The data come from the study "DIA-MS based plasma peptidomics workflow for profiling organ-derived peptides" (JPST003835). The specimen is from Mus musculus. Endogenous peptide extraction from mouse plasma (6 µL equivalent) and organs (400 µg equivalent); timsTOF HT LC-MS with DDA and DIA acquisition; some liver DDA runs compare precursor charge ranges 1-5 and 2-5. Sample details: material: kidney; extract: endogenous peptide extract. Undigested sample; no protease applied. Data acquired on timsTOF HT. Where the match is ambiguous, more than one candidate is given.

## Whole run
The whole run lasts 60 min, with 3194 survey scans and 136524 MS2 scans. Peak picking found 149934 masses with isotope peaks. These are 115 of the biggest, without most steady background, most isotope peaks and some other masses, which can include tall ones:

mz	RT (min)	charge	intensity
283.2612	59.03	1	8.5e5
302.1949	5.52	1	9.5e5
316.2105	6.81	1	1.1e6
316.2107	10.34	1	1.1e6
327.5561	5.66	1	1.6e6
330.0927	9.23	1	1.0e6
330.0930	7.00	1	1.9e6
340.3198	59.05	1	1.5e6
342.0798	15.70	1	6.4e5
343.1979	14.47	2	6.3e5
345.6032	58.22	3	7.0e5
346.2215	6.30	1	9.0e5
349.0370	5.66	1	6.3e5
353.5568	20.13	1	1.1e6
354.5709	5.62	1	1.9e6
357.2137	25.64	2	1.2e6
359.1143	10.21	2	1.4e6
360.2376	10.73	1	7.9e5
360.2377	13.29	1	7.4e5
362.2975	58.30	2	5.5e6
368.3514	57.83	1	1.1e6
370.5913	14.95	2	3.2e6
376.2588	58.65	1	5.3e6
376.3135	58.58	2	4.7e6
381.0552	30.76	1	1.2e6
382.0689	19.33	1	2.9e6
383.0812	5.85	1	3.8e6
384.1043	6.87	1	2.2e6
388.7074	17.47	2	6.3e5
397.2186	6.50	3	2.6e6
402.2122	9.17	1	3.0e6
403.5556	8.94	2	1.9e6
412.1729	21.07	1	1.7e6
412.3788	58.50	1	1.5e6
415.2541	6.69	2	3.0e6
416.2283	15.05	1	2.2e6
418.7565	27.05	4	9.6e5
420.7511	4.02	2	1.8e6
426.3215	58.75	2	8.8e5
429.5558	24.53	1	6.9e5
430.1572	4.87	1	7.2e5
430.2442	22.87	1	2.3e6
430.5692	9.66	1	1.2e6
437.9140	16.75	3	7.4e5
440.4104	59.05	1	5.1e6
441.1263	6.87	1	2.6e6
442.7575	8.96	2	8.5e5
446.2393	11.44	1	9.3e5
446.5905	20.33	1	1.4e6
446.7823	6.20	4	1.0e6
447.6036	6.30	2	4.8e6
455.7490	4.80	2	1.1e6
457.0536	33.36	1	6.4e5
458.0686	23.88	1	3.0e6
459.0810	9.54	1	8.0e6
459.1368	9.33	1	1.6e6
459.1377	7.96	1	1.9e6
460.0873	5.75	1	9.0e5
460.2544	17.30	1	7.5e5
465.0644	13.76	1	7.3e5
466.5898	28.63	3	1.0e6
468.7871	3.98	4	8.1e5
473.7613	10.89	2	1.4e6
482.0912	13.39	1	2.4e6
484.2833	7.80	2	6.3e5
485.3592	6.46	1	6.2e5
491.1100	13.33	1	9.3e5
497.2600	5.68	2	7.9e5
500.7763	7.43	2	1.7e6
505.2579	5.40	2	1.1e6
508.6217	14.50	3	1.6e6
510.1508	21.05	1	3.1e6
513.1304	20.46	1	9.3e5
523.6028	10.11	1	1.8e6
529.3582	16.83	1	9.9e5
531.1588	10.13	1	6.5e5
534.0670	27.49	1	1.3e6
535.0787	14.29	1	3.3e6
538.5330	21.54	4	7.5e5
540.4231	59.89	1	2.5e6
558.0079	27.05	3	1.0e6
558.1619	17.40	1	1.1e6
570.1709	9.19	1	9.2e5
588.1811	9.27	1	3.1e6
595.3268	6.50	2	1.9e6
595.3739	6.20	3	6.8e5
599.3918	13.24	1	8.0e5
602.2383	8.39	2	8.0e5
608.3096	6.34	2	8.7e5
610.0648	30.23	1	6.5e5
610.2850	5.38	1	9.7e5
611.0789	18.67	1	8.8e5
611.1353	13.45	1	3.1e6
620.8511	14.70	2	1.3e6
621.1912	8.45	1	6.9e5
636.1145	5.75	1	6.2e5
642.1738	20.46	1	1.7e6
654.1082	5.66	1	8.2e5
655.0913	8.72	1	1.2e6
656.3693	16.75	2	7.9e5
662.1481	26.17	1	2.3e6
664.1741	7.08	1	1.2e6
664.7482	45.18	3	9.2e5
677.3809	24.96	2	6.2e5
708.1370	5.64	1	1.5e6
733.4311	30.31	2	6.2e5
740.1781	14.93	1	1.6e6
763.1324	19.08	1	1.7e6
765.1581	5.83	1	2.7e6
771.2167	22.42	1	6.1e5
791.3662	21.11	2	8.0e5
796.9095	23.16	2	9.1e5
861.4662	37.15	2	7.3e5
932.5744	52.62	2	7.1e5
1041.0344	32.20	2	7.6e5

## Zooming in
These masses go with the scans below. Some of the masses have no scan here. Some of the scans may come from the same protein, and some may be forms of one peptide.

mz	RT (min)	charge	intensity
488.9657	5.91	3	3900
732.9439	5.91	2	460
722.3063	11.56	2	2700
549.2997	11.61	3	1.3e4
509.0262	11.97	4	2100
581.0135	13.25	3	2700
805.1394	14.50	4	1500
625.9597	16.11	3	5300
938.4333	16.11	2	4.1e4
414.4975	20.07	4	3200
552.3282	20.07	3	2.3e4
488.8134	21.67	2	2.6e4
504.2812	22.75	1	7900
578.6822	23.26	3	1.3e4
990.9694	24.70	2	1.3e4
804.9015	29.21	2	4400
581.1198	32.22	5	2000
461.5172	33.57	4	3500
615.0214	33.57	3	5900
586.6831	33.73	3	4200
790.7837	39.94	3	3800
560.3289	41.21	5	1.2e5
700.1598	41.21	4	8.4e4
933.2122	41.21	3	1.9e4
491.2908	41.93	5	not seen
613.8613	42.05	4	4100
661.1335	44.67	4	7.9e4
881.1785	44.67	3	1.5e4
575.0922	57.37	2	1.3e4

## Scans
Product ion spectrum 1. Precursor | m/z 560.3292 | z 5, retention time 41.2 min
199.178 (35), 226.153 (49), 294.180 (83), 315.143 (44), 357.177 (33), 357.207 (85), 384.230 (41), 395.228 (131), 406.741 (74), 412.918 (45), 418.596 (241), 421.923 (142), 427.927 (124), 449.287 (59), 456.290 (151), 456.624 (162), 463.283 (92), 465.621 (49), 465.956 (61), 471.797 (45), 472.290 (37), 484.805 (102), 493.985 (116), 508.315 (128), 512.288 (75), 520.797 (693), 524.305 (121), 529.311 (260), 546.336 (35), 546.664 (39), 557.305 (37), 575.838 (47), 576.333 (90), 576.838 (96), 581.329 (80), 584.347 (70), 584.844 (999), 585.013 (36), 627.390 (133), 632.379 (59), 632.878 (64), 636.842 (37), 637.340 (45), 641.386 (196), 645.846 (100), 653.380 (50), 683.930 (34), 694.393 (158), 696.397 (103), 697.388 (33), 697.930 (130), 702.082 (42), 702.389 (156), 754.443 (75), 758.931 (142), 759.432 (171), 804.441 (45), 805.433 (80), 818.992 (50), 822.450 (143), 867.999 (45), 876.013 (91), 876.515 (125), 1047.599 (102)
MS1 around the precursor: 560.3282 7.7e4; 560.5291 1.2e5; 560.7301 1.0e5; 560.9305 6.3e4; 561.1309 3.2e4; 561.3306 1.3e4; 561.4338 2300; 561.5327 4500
Matched peaks: 294.180: y2, 315.143: int QW, 357.177: int IEN, 357.207: b6++, 395.228: y3, 406.741: b7++, 427.927: b11+++, 463.283: b8++, 465.621: b12+++, 465.956: b12+++ isotope, 508.315: y4, 512.288: b9-NH3++, 520.797: b9++, 524.305: y8++, 529.311: a5, 546.336: b14+++, 557.305: b5, 575.838: b10-H2O++, 576.333: b10-NH3++, 576.838: b10-NH3++ isotope, 581.329: y9++, 584.347: b15+++, 584.844: b10++, 632.379: b11-H2O++, 632.878: b11-NH3++, 636.842: y10-H2O++, 637.340: y10-NH3++, 641.386: b11++, 645.846: y10++, 653.380: int PKQWL, 694.393: y5, 697.930: b12++, 702.082: b18+++, 702.389: y11++, 758.931: y12++, 759.432: y12++ isotope, 804.441: y6-H2O, 805.433: y6-NH3, 818.992: b14++, 822.450: y6, 876.013: b15++, 876.515: b15++ isotope, 1047.599: y8
ID: RGLTERVLDKILIENPKQWLTFK [99%]
From: N-acetyltaurine hydrolase (Pter, Q60866)

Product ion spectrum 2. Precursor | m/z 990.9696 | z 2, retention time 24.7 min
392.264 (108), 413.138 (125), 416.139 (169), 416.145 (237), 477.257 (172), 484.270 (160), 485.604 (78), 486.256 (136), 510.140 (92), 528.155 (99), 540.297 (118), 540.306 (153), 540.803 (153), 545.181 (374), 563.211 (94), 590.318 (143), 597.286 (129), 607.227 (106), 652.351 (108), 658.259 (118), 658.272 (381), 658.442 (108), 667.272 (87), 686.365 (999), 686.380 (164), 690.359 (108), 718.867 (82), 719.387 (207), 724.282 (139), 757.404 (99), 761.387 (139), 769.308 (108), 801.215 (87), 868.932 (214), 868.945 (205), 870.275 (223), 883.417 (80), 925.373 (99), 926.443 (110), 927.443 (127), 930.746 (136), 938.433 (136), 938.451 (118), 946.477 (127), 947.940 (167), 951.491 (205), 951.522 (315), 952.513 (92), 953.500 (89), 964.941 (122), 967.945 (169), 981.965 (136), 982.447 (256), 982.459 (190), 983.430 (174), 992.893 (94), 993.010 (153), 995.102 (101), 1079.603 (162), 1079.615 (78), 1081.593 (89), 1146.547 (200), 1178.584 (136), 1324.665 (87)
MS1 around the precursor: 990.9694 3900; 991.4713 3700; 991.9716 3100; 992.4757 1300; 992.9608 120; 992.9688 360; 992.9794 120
Matched peaks: 416.139: b4, 484.270: int PVRM, 486.256: int LEDK, 528.155: b5-NH3, 540.306: y10++, 540.803: y10++ isotope, 545.181: b5, 658.272: b6, 686.365: y6, 757.404: y7, 769.308: b7-H2O, 868.932: y16++, 926.443: y17++, 938.451: b17++, 951.522: y9, 981.965: parent-H2O++, 982.459: parent-NH3++, 1079.603: y10
ID: [Acetyl]-SDNGELEDKPPAPPVRMS [99%]
From: Serine/threonine-protein kinase PAK 2 (Pak2, Q8CIN4)

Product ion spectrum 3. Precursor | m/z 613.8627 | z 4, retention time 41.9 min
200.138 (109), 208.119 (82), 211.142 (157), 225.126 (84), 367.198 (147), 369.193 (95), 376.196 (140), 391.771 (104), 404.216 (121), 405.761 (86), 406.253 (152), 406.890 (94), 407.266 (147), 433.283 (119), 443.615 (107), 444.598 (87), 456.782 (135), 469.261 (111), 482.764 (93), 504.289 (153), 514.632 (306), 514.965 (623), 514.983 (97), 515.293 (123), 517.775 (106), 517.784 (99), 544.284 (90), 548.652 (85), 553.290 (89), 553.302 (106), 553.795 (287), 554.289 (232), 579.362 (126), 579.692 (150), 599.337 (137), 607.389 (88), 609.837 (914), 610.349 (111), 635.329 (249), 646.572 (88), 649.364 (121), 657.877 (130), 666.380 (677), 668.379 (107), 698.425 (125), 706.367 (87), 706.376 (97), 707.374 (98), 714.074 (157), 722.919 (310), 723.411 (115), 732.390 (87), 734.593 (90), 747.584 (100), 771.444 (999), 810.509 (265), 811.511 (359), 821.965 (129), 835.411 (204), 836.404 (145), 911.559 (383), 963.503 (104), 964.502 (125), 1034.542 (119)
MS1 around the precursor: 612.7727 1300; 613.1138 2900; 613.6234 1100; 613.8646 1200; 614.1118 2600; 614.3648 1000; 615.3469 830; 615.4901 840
Matched peaks: 200.138: int AK, 211.142: int PL, 369.193: y10+++, 376.196: y3, 405.761: b8++, 406.890: y11+++, 504.289: y4, 514.632: y14+++, 517.775: y9++, 544.284: y10-H2O++, 553.290: y10++, 599.337: int PLSSLT, 609.837: y11++, 635.329: y5, 666.380: y12++, 706.367: y6, 714.074: y20+++, 722.919: y13++, 771.444: y14++, 810.509: b8, 821.965: y15++, 835.411: y7, 911.559: b9, 963.503: y8, 964.502: y8 isotope, 1034.542: y9
ID: LAKPLSSLTPLILAAKEAMKSNR [99%]
From: Serine/threonine-protein kinase PAK 2 (Pak2, Q8CIN4)

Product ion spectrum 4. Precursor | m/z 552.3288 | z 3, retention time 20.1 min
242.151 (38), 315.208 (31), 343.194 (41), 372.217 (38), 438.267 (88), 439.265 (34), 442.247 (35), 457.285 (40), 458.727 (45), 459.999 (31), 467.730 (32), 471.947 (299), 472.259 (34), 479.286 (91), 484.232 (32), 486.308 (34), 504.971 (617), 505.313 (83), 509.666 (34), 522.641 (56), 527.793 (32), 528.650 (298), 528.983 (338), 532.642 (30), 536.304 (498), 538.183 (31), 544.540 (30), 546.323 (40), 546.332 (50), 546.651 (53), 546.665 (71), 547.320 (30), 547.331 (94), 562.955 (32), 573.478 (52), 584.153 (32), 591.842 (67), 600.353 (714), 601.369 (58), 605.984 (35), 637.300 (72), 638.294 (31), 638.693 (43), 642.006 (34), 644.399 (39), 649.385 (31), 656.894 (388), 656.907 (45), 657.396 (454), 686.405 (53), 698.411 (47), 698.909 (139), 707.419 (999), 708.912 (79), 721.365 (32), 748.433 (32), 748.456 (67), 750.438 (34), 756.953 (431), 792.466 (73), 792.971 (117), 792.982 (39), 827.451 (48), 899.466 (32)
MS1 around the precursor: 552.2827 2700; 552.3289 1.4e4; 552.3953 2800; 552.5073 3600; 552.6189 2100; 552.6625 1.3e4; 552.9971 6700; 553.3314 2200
Matched peaks: 242.151: b3, 343.194: b4, 372.217: y6++, 438.267: b5-H2O, 442.247: y3-NH3, 471.947: y12+++, 479.286: y8++, 504.971: y13+++, 527.793: y9-NH3++, 528.650: y14+++, 528.983: y14+++ isotope, 536.304: y9++, 546.323: parent-H2O+++, 546.651: parent-NH3+++, 591.842: y10-NH3++, 600.353: y10++, 656.894: y11++, 657.396: y11++ isotope, 686.405: y5, 698.909: y12-NH3++, 707.419: y12++, 748.433: y13-NH3++, 756.953: y13++, 792.466: y14++, 792.971: y14++ isotope, 827.451: y7-NH3
ID: AAVTLKNLTGLNQRR [99%]
From: Ubiquinone biosynthesis protein COQ9, mitochondrial (Coq9, Q8K1Z0)

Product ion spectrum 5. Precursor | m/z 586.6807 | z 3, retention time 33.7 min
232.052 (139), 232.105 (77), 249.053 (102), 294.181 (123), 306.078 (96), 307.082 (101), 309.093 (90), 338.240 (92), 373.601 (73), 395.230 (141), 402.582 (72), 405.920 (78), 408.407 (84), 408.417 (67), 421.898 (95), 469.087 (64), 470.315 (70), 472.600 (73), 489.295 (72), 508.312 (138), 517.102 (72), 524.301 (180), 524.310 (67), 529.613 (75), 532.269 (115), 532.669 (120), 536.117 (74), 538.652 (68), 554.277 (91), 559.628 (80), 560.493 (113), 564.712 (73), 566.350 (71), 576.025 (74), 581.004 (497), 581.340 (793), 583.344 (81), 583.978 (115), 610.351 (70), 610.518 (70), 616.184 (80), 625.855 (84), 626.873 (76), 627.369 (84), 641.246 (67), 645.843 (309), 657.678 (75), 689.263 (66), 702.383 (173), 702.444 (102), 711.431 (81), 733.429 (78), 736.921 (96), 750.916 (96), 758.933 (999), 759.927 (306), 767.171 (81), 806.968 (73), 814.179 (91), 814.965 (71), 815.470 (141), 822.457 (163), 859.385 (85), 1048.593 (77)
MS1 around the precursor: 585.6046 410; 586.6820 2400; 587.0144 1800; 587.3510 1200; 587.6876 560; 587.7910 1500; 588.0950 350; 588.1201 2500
Relative to scan 1, the neutral mass is about 1039.59 Da lighter. The peaks in common include scan 1's y2, y3, y4, y6, y8++, y10++, y11++ and y12++.
Matched peaks: 294.181: y2, 338.240: b3-NH3, 395.230: y3, 508.312: y4, 524.301: y8++, 524.310: b9-NH3++, 581.004: parent-NH3+++, 581.340: parent-NH3+++ isotope, 625.855: b10++, 645.843: y10++, 702.383: y11++, 711.431: b6, 758.933: y12++, 806.968: y13-NH3++, 815.470: y13++, 822.457: y6
ID: KILIENPKQWLTFK [99%]
From: N-acetyltaurine hydrolase (Pter, Q60866)

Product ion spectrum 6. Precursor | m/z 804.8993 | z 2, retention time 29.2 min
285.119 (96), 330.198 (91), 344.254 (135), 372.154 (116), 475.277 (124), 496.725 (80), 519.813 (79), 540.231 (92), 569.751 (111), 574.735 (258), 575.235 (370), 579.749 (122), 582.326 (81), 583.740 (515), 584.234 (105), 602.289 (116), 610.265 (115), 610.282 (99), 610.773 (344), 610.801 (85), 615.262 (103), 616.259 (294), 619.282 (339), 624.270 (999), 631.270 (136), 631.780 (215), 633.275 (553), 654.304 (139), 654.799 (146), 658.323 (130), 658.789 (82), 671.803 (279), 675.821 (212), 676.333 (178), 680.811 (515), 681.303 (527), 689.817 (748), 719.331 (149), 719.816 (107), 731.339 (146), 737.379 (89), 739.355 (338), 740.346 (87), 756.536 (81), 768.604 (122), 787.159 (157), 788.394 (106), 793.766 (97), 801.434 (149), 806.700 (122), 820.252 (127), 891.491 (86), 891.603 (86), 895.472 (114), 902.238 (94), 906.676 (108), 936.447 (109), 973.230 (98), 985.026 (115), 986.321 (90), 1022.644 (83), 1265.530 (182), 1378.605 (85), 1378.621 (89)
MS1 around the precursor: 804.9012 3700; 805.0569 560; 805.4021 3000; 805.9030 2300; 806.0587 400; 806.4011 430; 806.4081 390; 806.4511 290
Matched peaks: 285.119: b4-H2O, 344.254: y3, 372.154: b5-H2O, 540.231: b12++, 574.735: b13-H2O++, 583.740: b13++, 624.270: b14-H2O++, 633.275: b14++, 680.811: b15-H2O++, 681.303: b15-NH3++, 689.817: b15++, 719.331: b9, 739.355: b16++, 1265.530: b14, 1378.621: b15
ID: ASSGSSGGKMDNSVLVL [90%]
From: Apoptosis-inducing factor 1, mitochondrial (Aifm1, Q9Z0X1)

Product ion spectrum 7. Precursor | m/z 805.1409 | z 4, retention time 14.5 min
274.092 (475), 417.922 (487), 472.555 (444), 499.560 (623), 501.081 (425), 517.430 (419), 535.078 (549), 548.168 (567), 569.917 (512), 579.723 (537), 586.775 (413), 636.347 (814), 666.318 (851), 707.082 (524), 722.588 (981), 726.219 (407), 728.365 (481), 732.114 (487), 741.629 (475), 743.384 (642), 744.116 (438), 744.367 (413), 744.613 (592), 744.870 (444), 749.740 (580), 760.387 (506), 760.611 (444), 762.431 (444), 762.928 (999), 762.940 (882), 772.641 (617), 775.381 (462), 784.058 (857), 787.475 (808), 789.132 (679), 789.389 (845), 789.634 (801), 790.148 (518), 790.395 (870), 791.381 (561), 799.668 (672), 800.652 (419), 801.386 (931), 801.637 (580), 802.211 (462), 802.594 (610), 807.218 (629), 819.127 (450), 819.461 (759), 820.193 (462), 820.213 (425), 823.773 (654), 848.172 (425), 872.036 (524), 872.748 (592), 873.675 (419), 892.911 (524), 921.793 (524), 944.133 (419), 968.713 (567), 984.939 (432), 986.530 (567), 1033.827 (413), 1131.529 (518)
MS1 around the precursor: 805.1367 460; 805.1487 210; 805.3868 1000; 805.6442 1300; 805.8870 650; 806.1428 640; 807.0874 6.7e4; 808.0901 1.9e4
Matched peaks: no assignments
ID: no reliable match

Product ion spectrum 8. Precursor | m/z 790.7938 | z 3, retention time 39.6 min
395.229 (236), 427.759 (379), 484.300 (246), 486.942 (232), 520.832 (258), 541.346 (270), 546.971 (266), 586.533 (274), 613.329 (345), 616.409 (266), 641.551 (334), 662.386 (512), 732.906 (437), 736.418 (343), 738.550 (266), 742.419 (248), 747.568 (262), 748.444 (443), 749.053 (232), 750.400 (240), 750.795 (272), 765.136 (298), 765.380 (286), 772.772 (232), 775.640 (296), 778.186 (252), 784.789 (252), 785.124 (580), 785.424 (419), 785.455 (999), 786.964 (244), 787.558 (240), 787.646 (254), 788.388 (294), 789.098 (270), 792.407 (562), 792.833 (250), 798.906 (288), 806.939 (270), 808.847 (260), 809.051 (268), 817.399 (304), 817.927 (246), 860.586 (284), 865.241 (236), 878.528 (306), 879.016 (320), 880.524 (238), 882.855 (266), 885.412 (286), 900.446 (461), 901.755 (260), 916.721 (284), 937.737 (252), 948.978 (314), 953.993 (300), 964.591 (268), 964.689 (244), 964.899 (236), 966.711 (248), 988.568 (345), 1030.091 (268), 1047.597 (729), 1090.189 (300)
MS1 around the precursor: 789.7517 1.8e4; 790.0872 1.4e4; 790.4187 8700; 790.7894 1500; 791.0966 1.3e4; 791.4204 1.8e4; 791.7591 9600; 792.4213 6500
Relative to scan 1, this peptide measures about 427.25 Da lighter. Recurring here: that scan's y3 and y8. Moved by the same mass, divided by the ion's charge: that scan's b11++ to 427.759 (b7++ here), b12++ to 484.300 (b8++ here), b15++ to 662.386 (b11++ here).
Matched peaks: 395.229: y3, 427.759: b7++, 484.300: b8++, 613.329: b5, 662.386: b11++, 784.789: parent-H2O+++, 785.124: parent-H2O+++ isotope, 785.455: parent-H2O+++ 2nd isotope, 988.568: b16++, 1030.091: b17-H2O++, 1047.597: y8
ID: ERVLDKILIENPKQWLTFK [85%]; alternatively other [15%]
From: N-acetyltaurine hydrolase (Pter, Q60866)

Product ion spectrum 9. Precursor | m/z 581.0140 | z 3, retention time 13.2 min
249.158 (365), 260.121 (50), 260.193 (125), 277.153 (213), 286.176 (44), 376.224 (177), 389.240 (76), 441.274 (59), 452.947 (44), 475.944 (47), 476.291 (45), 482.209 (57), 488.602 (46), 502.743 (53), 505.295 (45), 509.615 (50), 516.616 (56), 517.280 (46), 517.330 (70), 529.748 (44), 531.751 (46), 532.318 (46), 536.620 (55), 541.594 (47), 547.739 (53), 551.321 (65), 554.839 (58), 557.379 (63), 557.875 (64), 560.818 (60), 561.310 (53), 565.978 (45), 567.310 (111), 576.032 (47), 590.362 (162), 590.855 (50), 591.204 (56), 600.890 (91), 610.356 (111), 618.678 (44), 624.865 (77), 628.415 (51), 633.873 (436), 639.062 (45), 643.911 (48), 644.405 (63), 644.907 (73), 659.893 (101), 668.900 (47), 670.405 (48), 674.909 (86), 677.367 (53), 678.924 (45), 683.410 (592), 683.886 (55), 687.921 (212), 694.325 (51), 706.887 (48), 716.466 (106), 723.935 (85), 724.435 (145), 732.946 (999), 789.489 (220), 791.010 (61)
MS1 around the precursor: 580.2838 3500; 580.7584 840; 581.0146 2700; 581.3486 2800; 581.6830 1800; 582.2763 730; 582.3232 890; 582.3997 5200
Matched peaks: 249.158: a2, 260.193: y2, 277.153: b2, 286.176: int VVS, 376.224: b3, 389.240: y3, 517.330: y4, 554.839: y9++, 590.362: y10++, 624.865: y11-H2O++, 628.415: y5-NH3, 633.873: y11++, 674.909: y12-NH3++, 683.410: y12++, 716.466: y6, 723.935: y13-H2O++, 724.435: y13-NH3++, 732.946: y13++, 789.489: y14++
ID: YLVVSATYKAKKEIK [99%]
From: Growth arrest-specific protein 2 (Gas2, P11862)

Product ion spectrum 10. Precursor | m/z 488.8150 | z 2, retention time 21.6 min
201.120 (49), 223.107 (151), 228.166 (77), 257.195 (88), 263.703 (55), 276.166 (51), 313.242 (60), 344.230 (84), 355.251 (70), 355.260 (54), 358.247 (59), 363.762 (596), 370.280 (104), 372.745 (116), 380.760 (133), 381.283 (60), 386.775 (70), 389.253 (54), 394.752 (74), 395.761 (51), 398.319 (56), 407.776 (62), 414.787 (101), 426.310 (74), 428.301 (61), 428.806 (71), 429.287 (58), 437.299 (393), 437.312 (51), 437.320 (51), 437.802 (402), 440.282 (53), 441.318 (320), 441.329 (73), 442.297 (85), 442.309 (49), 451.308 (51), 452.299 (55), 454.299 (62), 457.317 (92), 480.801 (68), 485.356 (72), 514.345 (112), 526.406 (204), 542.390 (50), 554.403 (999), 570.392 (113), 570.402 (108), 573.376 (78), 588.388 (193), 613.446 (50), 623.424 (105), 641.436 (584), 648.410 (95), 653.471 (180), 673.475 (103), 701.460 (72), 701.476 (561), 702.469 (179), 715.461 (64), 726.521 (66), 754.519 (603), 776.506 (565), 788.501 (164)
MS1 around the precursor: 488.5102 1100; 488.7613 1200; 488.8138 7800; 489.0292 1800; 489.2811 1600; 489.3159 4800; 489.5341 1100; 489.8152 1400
Matched peaks: 201.120: b2, 223.107: y2, 370.280: int KKI, 426.310: int KIAI, 440.282: b4-NH3, 441.318: int KKIA, 442.297: b8-H2O++, 457.317: b4, 570.402: b5, 623.424: b6-H2O, 641.436: b6, 648.410: y6, 726.521: a7, 754.519: b7, 776.506: y7
ID: TVKKIAIFG [99%]
From: Flavin reductase (NADPH) (Blvrb, Q923D2)

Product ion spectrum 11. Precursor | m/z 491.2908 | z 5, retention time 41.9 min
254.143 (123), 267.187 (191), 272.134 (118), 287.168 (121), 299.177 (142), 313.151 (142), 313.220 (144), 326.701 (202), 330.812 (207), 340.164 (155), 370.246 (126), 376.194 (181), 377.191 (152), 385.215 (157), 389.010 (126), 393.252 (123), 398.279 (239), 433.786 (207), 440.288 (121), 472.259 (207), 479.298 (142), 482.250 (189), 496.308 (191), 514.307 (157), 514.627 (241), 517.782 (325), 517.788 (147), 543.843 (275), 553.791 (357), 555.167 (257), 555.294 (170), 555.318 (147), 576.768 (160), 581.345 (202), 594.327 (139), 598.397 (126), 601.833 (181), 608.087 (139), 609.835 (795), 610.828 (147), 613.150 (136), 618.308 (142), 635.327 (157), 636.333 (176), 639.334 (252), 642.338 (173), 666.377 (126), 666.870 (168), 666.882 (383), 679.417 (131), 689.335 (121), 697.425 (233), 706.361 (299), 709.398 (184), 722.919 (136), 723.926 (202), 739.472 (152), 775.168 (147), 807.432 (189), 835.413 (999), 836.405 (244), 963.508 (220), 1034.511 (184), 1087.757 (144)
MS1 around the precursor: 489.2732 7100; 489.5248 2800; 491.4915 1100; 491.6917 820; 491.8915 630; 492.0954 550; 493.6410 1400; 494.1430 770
The same neutral mass as scan 3, at another charge and at about the same time. Shared peaks include that scan's y6, y7, y8, y9++, y11++, y12++, y13++ and y14+++.
Matched peaks: 272.134: y2-NH3, 313.220: b3, 376.194: y3, 393.252: b4-NH3, 482.250: y8++, 514.627: y14+++, 517.782: y9++, 609.835: y11++, 618.308: y5-NH3, 635.327: y5, 666.377: y12++, 679.417: b7-H2O, 689.335: y6-NH3, 697.425: b7, 706.361: y6, 722.919: y13++, 835.413: y7, 963.508: y8
ID: LAKPLSSLTPLILAAKEAMKSNR [99%]
From: Serine/threonine-protein kinase PAK 2 (Pak2, Q8CIN4)

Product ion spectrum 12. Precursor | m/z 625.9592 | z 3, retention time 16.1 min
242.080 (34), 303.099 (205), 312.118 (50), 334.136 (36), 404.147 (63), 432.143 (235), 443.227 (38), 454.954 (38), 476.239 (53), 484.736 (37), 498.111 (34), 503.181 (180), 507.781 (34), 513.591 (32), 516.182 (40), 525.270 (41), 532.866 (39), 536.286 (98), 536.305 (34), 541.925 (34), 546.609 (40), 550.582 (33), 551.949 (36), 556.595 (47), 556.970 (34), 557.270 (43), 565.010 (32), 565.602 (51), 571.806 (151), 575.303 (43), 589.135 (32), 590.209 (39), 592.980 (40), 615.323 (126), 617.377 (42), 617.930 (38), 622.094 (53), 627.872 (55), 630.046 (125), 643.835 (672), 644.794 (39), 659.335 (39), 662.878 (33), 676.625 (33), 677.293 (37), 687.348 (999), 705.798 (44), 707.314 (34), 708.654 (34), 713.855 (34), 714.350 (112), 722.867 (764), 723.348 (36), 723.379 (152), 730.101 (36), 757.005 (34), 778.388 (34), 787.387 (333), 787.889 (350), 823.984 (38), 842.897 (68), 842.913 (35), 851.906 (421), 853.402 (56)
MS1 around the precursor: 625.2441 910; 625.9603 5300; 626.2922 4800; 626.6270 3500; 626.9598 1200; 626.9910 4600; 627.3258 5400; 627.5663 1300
Matched peaks: 303.099: b2, 404.147: a3, 432.143: b3, 503.181: b4, 507.781: y8++, 536.286: y9++, 571.806: y10++, 590.209: b5, 615.323: y11++, 643.835: y12++, 687.348: y13++, 713.855: y14-H2O++, 714.350: y14-NH3++, 722.867: y14++, 778.388: y15-H2O++, 787.387: y15++, 787.889: y15++ isotope, 842.897: y16-H2O++, 851.906: y16++
ID: [Acetyl]-MEEASGSAGNDRVRNLQ [99%]
From: Vesicle-associated membrane protein 8 (Vamp8, O70404)

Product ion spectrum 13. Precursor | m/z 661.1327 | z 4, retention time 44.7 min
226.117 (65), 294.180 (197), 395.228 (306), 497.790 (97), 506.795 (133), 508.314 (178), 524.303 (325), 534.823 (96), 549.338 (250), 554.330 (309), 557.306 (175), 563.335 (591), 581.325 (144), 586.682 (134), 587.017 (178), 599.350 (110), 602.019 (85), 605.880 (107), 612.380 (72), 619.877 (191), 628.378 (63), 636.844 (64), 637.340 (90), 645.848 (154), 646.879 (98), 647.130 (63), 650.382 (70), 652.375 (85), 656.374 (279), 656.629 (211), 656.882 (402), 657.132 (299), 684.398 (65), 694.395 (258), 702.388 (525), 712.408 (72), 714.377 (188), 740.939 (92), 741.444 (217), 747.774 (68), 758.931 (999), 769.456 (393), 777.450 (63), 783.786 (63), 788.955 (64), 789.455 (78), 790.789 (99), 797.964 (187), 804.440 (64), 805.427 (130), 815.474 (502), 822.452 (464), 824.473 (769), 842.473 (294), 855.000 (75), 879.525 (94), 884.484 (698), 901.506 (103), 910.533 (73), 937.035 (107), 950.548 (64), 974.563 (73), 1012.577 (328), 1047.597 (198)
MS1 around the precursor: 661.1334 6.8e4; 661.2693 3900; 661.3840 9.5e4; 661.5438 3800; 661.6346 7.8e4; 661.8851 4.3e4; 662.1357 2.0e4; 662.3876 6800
Relative to scan 1, the neutral mass is about 156.11 Da lighter. The peaks in common include scan 1's y5, y6, y8, y8++, y9++, y10++, y11++ and y12++. Moved by the same mass, divided by the ion's charge: scan 1's b10++ to 506.795 (b9++ here), b11++ to 563.335 (b10++ here), b12++ to 619.877 (b11++ here), b14++ to 740.939 (b13++ here), b15++ to 797.964 (b14++ here).
Matched peaks: 294.180: y2, 395.228: y3, 497.790: b9-H2O++, 506.795: b9++, 508.314: y4, 524.303: y8++, 554.330: b10-H2O++, 557.306: b5, 563.335: b10++, 581.325: y9++, 586.682: y14+++, 587.017: y14+++ isotope, 619.877: b11++, 628.378: a6, 636.844: y10-H2O++, 637.340: y10-NH3++, 645.848: y10++, 646.879: y21++++, 647.130: y21++++ isotope, 656.374: b6, 656.629: parent-H2O++++, 656.882: parent-NH3++++, 657.132: parent-NH3++++ isotope, 694.395: y5, 702.388: y11++, 740.939: b13++, 747.774: y18+++, 758.931: y12++, 769.456: b7, 788.955: b14-H2O++, 789.455: b14-NH3++, 790.789: y19+++, 797.964: b14++, 804.440: y6-H2O, 805.427: y6-NH3, 815.474: y13++, 822.452: y6, 824.473: y20+++, 879.525: y14++, 884.484: b8, 910.533: b16++, 937.035: y15++, 950.548: y7, 974.563: b17++, 1012.577: b9, 1047.597: y8
ID: GLTERVLDKILIENPKQWLTFK [99%]
From: N-acetyltaurine hydrolase (Pter, Q60866)

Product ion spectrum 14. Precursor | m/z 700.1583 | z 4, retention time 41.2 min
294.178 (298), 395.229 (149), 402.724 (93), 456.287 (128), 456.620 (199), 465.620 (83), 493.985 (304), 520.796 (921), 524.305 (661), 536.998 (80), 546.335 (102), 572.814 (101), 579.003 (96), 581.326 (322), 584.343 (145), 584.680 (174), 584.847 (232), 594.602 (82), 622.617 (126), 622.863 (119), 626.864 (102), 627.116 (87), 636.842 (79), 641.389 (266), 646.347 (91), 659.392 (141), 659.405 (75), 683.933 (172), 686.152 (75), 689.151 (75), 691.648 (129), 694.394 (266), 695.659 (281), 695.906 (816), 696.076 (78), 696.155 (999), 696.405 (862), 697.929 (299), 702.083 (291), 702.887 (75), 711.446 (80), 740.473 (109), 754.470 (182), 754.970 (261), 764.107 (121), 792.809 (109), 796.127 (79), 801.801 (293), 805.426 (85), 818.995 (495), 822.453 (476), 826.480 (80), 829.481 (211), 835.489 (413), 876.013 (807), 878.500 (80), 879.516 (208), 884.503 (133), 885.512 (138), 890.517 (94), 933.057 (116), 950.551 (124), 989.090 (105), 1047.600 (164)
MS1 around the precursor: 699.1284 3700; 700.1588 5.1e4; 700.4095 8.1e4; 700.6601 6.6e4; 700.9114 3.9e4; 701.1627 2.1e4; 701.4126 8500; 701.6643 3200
The same neutral mass as scan 1, in a different charge state and at about the same time. The peaks in common include that scan's b18+++, y2, y3, y5, y6, y8, y8++ and y9++.
Matched peaks: 294.178: y2, 395.229: y3, 402.724: y6-H2O++, 465.620: b12+++, 520.796: b9++, 524.305: y8++, 546.335: b14+++, 572.814: y9-NH3++, 581.326: y9++, 584.343: b15+++, 584.680: b15+++ isotope, 584.847: b10++, 636.842: y10-H2O++, 641.389: b11++, 659.392: b17+++, 694.394: y5, 695.659: parent-H2O++++, 695.906: parent-NH3++++, 696.155: parent-NH3++++ isotope, 696.405: parent-NH3++++ 2nd isotope, 697.929: b12++, 702.083: b18+++, 754.470: b13++, 754.970: b13++ isotope, 764.107: b19+++, 801.801: b20+++, 805.426: y6-NH3, 818.995: b14++, 822.453: y6, 835.489: b21+++, 876.013: b15++, 879.516: y14++, 884.503: b22+++, 950.551: y7, 1047.600: y8
ID: RGLTERVLDKILIENPKQWLTFK [99%]
From: N-acetyltaurine hydrolase (Pter, Q60866)

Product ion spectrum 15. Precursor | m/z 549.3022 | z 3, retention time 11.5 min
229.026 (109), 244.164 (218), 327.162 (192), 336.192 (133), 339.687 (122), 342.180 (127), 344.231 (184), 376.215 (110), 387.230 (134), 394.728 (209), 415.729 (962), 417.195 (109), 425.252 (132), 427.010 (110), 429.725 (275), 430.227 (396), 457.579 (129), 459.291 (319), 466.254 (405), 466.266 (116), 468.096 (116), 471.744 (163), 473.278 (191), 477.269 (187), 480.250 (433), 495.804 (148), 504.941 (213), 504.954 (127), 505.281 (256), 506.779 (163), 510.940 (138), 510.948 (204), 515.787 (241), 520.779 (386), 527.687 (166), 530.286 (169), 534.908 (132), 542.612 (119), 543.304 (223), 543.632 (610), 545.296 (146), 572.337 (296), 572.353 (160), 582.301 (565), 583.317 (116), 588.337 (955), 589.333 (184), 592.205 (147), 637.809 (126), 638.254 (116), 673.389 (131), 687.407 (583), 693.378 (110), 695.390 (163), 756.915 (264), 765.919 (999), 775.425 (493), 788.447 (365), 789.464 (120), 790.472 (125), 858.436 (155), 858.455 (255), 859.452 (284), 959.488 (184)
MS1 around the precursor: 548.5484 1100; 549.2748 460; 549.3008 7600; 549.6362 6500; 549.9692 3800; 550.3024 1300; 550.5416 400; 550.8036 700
Matched peaks: 244.164: y2, 339.687: b6-NH3++, 344.231: int SKK, 394.728: y7++, 417.195: int TVES, 429.725: b7++, 459.291: y4, 471.744: b8-NH3++, 477.269: int LYTV, 480.250: b8++, 520.779: b9-H2O++, 543.304: parent-H2O+++, 543.632: parent-NH3+++, 582.301: b5, 588.337: y5, 687.407: y6, 695.390: b6, 756.915: b13-H2O++, 765.919: b13++, 788.447: y7, 858.455: b7, 959.488: b8
ID: [Gln->pyro-Glu]-QKRADLYTVESKKP [99%]
From: Omega-amidase NIT2 (Nit2, Q9JHW2)

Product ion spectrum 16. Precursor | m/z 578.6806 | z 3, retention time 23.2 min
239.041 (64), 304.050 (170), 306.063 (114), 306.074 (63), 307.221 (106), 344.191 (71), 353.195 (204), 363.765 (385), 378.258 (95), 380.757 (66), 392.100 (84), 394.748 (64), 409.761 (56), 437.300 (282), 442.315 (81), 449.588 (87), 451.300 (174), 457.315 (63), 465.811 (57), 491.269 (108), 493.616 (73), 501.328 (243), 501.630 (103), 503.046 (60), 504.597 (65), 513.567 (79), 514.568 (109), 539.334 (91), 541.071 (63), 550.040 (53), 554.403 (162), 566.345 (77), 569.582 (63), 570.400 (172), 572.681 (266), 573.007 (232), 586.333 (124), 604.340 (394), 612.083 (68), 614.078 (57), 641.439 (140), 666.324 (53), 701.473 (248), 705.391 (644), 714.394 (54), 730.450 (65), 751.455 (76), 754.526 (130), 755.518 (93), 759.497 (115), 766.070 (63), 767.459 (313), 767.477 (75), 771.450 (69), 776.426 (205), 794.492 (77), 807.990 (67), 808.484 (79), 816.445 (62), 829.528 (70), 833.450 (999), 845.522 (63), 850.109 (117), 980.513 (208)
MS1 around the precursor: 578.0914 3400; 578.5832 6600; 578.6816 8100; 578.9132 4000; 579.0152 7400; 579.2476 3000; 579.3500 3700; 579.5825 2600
Compared with scan 10, the neutral mass is about 757.40 Da heavier. The peaks in common include scan 10's b4, b5, b6 and b7. Moved by the same mass: that scan's y2 to 980.513 (y10 here).
Matched peaks: 344.191: y7-H2O++, 353.195: y7++, 451.300: b8++, 457.315: b4, 570.400: b5, 572.681: parent-H2O+++, 573.007: parent-NH3+++, 586.333: y6-H2O, 604.340: y6, 641.439: b6, 705.391: y7, 751.455: b15++, 754.526: b7, 767.459: y15++, 776.426: y8, 807.990: b16++, 808.484: y16-NH3++, 833.450: y9, 980.513: y10
ID: TVKKIAIFGATGRTGLT [99%]
From: Flavin reductase (NADPH) (Blvrb, Q923D2)

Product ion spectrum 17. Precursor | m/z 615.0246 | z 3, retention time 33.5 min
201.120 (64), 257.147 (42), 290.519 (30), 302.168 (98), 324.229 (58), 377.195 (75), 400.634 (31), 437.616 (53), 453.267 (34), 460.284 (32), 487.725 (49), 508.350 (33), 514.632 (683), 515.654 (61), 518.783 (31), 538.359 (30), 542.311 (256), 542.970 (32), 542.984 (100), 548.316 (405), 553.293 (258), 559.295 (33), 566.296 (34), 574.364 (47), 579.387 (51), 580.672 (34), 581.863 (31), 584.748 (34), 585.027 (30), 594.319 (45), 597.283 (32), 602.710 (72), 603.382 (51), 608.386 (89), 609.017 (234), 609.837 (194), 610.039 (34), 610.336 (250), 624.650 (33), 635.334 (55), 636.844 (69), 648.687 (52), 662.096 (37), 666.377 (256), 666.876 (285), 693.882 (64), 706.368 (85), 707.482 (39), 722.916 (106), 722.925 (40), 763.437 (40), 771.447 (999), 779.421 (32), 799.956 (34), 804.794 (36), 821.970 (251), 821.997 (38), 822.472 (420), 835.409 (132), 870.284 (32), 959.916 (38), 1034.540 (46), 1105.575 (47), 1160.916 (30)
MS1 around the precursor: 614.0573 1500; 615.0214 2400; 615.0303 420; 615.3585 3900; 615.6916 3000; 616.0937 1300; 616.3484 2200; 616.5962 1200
Compared with scan 11, this peptide measures about 609.37 Da lighter. Shared peaks include that scan's y5, y6, y7, y11++, y12++, y13++ and y14+++.
Matched peaks: 302.168: b3, 324.229: int PLI, 508.350: int PLILA, 514.632: y14+++, 548.316: y15+++, 553.293: y10++, 579.387: int PLILAA, 609.017: parent-H2O+++, 609.837: y11++, 610.336: y11++ isotope, 635.334: y5, 666.377: y12++, 666.876: y12++ isotope, 706.368: y6, 722.916: y13++, 771.447: y14++, 821.970: y15++, 822.472: y15++ isotope, 835.409: y7, 1034.540: y9, 1105.575: y10
ID: SLTPLILAAKEAMKSNR [99%]
From: Serine/threonine-protein kinase PAK 2 (Pak2, Q8CIN4)

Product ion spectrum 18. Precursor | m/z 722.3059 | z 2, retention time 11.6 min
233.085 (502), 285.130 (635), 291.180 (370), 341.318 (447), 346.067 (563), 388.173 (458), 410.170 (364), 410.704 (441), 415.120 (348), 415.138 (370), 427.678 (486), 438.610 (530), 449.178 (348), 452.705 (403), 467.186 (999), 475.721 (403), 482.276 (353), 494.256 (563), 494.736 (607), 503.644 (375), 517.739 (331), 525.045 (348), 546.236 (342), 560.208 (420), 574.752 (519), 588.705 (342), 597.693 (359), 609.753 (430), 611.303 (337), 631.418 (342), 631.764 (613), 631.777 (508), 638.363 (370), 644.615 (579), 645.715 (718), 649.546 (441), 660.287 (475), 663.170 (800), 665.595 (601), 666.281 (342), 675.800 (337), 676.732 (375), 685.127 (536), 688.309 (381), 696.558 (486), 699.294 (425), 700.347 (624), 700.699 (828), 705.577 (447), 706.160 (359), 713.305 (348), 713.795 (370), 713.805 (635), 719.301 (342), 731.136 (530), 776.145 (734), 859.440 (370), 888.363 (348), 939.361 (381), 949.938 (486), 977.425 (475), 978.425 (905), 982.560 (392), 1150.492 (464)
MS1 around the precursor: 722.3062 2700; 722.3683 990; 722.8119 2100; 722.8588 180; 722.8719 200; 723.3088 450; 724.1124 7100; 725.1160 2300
Matched peaks: no assignments
ID: no confident match

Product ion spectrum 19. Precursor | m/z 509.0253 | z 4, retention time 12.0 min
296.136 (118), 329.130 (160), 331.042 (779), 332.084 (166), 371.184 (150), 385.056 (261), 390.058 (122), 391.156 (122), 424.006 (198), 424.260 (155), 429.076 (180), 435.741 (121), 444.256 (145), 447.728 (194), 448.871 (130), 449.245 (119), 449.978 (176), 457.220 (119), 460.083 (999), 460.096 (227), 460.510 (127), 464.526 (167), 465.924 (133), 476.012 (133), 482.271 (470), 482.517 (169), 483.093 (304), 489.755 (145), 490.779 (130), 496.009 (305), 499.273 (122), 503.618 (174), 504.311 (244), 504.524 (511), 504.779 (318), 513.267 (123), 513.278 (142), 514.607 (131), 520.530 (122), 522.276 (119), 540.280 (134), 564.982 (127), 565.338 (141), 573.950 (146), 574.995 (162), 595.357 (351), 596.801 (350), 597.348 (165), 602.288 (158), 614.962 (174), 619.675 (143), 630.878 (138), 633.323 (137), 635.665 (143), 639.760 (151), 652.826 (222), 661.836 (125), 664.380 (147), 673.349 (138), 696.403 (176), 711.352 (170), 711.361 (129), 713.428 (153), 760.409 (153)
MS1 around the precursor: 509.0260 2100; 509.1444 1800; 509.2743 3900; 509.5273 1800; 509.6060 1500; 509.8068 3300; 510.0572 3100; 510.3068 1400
Matched peaks: 447.728: y7++, 482.271: b4-NH3, 504.524: parent-H2O++++, 504.779: b9-H2O++, 595.357: b5-NH3, 596.801: y10++, 696.403: b6-NH3, 711.352: y12++, 713.428: b6
ID: QTRIITQNALHRAPHYN [90%]
From: Sodium channel modifier 1 (Scnm1, Q8K136)

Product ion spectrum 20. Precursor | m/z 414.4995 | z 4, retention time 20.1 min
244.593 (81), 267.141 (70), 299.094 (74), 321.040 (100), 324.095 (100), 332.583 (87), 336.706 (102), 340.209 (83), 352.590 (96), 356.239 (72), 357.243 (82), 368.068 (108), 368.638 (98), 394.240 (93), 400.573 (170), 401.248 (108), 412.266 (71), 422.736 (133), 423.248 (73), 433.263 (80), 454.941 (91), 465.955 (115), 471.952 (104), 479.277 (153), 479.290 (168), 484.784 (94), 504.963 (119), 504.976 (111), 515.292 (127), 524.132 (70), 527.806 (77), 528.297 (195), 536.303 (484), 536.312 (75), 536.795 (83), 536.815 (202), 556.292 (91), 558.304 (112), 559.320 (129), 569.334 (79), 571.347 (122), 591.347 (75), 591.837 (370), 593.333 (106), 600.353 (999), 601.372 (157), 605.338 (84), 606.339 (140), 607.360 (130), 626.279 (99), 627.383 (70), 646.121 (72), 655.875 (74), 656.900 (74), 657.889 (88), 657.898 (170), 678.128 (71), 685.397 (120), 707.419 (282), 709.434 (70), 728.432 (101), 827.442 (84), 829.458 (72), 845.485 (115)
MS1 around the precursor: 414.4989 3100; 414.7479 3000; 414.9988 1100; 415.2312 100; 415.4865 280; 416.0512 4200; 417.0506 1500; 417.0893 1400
Same neutral mass as scan 4, in a different charge state and at about the same time. The peaks in common include scan 4's y8++, y9++, y10++, y11++, y12++, y12+++ and y13+++.
Matched peaks: 400.573: y10+++, 422.736: y7++, 471.952: y12+++, 479.277: y8++, 504.976: y13+++, 536.303: y9++, 556.292: y4-NH3, 591.347: y10-H2O++, 591.837: y10-NH3++, 600.353: y10++, 656.900: y11++, 707.419: y12++, 827.442: y7-NH3
ID: AAVTLKNLTGLNQRR [99%]
From: Ubiquinone biosynthesis protein COQ9, mitochondrial (Coq9, Q8K1Z0)

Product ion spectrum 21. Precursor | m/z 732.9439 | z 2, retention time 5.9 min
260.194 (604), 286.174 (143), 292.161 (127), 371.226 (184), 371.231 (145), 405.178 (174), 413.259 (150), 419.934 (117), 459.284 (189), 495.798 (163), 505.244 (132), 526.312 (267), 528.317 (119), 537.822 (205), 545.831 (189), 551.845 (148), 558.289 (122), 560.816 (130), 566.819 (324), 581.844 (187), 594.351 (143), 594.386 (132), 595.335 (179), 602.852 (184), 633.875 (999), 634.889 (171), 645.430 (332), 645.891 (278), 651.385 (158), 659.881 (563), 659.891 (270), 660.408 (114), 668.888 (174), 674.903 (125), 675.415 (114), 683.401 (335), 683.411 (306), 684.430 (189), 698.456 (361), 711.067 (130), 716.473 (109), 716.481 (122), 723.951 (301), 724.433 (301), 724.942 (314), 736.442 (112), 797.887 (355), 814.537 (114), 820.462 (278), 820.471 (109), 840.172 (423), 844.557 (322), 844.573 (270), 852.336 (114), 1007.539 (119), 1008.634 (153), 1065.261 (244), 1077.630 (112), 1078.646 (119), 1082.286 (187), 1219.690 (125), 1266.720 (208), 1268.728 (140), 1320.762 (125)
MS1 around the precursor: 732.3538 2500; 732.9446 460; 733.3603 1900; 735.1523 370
Against scan 9, this peptide measures about 276.15 Da lighter. The peaks in common include scan 9's y2, y6, y11++ and y12++.
Matched peaks: 260.194: y2, 286.174: b3, 371.231: y3-H2O, 495.798: y8-NH3++, 545.831: y9-H2O++, 581.844: y10-NH3++, 594.351: b11-H2O++, 633.875: y11++, 645.430: y5, 651.385: b12-NH3++, 659.891: b12++, 674.903: y12-NH3++, 683.411: y12++, 698.456: y6-H2O, 716.473: y6, 723.951: parent-H2O++, 724.433: parent-NH3++, 820.462: b8, 844.557: y7, 1266.720: y11
ID: VVSATYKAKKEIK [99%]
From: Growth arrest-specific protein 2 (Gas2, P11862)

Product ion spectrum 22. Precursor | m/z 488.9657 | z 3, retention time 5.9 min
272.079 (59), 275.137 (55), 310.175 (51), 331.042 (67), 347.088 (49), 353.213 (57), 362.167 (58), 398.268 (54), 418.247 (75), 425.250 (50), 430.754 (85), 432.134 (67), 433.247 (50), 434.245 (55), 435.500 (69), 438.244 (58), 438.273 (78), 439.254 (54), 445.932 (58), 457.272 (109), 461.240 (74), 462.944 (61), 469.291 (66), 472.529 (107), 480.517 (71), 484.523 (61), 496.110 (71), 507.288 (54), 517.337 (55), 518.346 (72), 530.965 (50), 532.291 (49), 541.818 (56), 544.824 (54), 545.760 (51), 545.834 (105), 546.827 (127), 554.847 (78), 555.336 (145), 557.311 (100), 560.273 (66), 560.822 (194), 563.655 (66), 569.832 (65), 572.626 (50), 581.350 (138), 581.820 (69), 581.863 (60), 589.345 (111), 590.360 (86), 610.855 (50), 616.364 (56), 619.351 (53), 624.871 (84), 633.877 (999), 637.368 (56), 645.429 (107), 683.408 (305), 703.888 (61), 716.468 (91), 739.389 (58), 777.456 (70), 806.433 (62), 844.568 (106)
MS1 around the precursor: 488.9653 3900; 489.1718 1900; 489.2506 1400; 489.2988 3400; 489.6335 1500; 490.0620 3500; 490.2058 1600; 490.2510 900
Same neutral mass as scan 21, at another charge and at about the same time. Recurring here: that scan's y5, y6, y7, y11++ and y12++.
Matched peaks: 517.337: y4, 545.834: y9-H2O++, 554.847: y9++, 581.350: y10-H2O++, 590.360: y10++, 624.871: y11-H2O++, 633.877: y11++, 645.429: y5, 683.408: y12++, 716.468: y6, 844.568: y7
ID: VVSATYKAKKEIK [99%]
From: Growth arrest-specific protein 2 (Gas2, P11862)

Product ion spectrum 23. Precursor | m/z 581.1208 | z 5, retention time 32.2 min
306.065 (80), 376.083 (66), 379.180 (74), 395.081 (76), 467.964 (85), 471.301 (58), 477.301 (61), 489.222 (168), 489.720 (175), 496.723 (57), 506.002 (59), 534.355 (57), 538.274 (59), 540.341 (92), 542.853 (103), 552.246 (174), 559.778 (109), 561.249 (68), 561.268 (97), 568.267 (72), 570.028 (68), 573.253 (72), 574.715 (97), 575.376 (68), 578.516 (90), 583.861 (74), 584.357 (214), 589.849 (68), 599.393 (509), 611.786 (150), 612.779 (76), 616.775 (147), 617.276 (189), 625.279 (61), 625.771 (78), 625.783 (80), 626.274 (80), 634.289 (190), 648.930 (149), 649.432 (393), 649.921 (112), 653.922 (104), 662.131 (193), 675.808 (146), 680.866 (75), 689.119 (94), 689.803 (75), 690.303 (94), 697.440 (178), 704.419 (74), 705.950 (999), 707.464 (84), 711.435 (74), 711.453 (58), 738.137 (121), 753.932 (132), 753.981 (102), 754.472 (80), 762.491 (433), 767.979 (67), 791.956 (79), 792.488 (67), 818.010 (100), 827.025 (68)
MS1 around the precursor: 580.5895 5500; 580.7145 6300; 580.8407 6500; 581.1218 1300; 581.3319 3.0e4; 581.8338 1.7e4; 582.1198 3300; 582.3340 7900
Matched peaks: 489.222: b8++, 489.720: b8++ isotope, 542.853: y9++, 573.253: b9-H2O++, 599.393: y10++, 616.775: b10-H2O++, 617.276: b10-H2O++ isotope, 625.771: b10++, 626.274: b10++ isotope, 648.930: y11++, 689.803: b11++, 690.303: b11++ isotope, 697.440: y12-NH3++, 705.950: y12++, 753.981: y13-NH3++, 762.491: y13++, 818.010: y14-NH3++
ID: [Acetyl]-SFKREGDDWSQLNVLKKRRVGDLL [90%]
From: Sodium channel modifier 1 (Scnm1, Q8K136)

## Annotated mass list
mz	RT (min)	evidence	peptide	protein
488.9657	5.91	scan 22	VVSATYKAKKEIK	Gas2
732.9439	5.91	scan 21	VVSATYKAKKEIK	Gas2
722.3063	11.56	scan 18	unassigned	-
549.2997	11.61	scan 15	[Gln->pyro-Glu]-QKRADLYTVESKKP	Nit2
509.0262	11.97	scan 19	QTRIITQNALHRAPHYN	Scnm1
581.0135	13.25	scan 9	YLVVSATYKAKKEIK	Gas2
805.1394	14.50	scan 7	unassigned	-
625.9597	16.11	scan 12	[Acetyl]-MEEASGSAGNDRVRNLQ	Vamp8
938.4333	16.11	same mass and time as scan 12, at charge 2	[Acetyl]-MEEASGSAGNDRVRNLQ	Vamp8
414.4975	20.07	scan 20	AAVTLKNLTGLNQRR	Coq9
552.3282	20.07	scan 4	AAVTLKNLTGLNQRR	Coq9
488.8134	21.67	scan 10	TVKKIAIFG	Blvrb
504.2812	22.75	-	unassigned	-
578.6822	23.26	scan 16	TVKKIAIFGATGRTGLT	Blvrb
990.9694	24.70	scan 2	[Acetyl]-SDNGELEDKPPAPPVRMS	Pak2
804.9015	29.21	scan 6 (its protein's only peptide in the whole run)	ASSGSSGGKMDNSVLVL	Aifm1 (rests on one peptide)
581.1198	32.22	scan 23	[Acetyl]-SFKREGDDWSQLNVLKKRRVGDLL	Scnm1
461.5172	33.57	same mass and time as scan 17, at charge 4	SLTPLILAAKEAMKSNR	Pak2
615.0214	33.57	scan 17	SLTPLILAAKEAMKSNR	Pak2
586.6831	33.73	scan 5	KILIENPKQWLTFK	Pter
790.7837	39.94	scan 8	ERVLDKILIENPKQWLTFK	Pter
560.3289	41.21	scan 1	RGLTERVLDKILIENPKQWLTFK	Pter
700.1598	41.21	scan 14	RGLTERVLDKILIENPKQWLTFK	Pter
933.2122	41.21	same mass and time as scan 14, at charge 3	RGLTERVLDKILIENPKQWLTFK	Pter
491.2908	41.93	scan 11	LAKPLSSLTPLILAAKEAMKSNR	Pak2
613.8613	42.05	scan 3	LAKPLSSLTPLILAAKEAMKSNR	Pak2
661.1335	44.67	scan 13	GLTERVLDKILIENPKQWLTFK	Pter
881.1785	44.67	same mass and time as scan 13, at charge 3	GLTERVLDKILIENPKQWLTFK	Pter
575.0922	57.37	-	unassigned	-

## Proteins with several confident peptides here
- Scans 1, 5, 8, 13 and 14: 4 peptides of N-acetyltaurine hydrolase (Pter, Q60866). These scans cover residues 327-349 of its 349 residues.
- Scans 2, 3, 11 and 17: 3 peptides of Serine/threonine-protein kinase PAK 2 (Pak2, Q8CIN4). These scans cover residues 2-19 and 502-524 of its 524 residues.
- Scans 9, 21 and 22: 2 peptides of Growth arrest-specific protein 2 (Gas2, P11862). These scans cover residues 300-314 of its 314 residues.
- Scans 10 and 16: 2 peptides of Flavin reductase (NADPH) (Blvrb, Q923D2). These scans cover residues 2-18 of its 206 residues.
- Scans 19 and 23: 2 peptides of Sodium channel modifier 1 (Scnm1, Q8K136). These scans cover residues 2-25 and 108-124 of its 229 residues.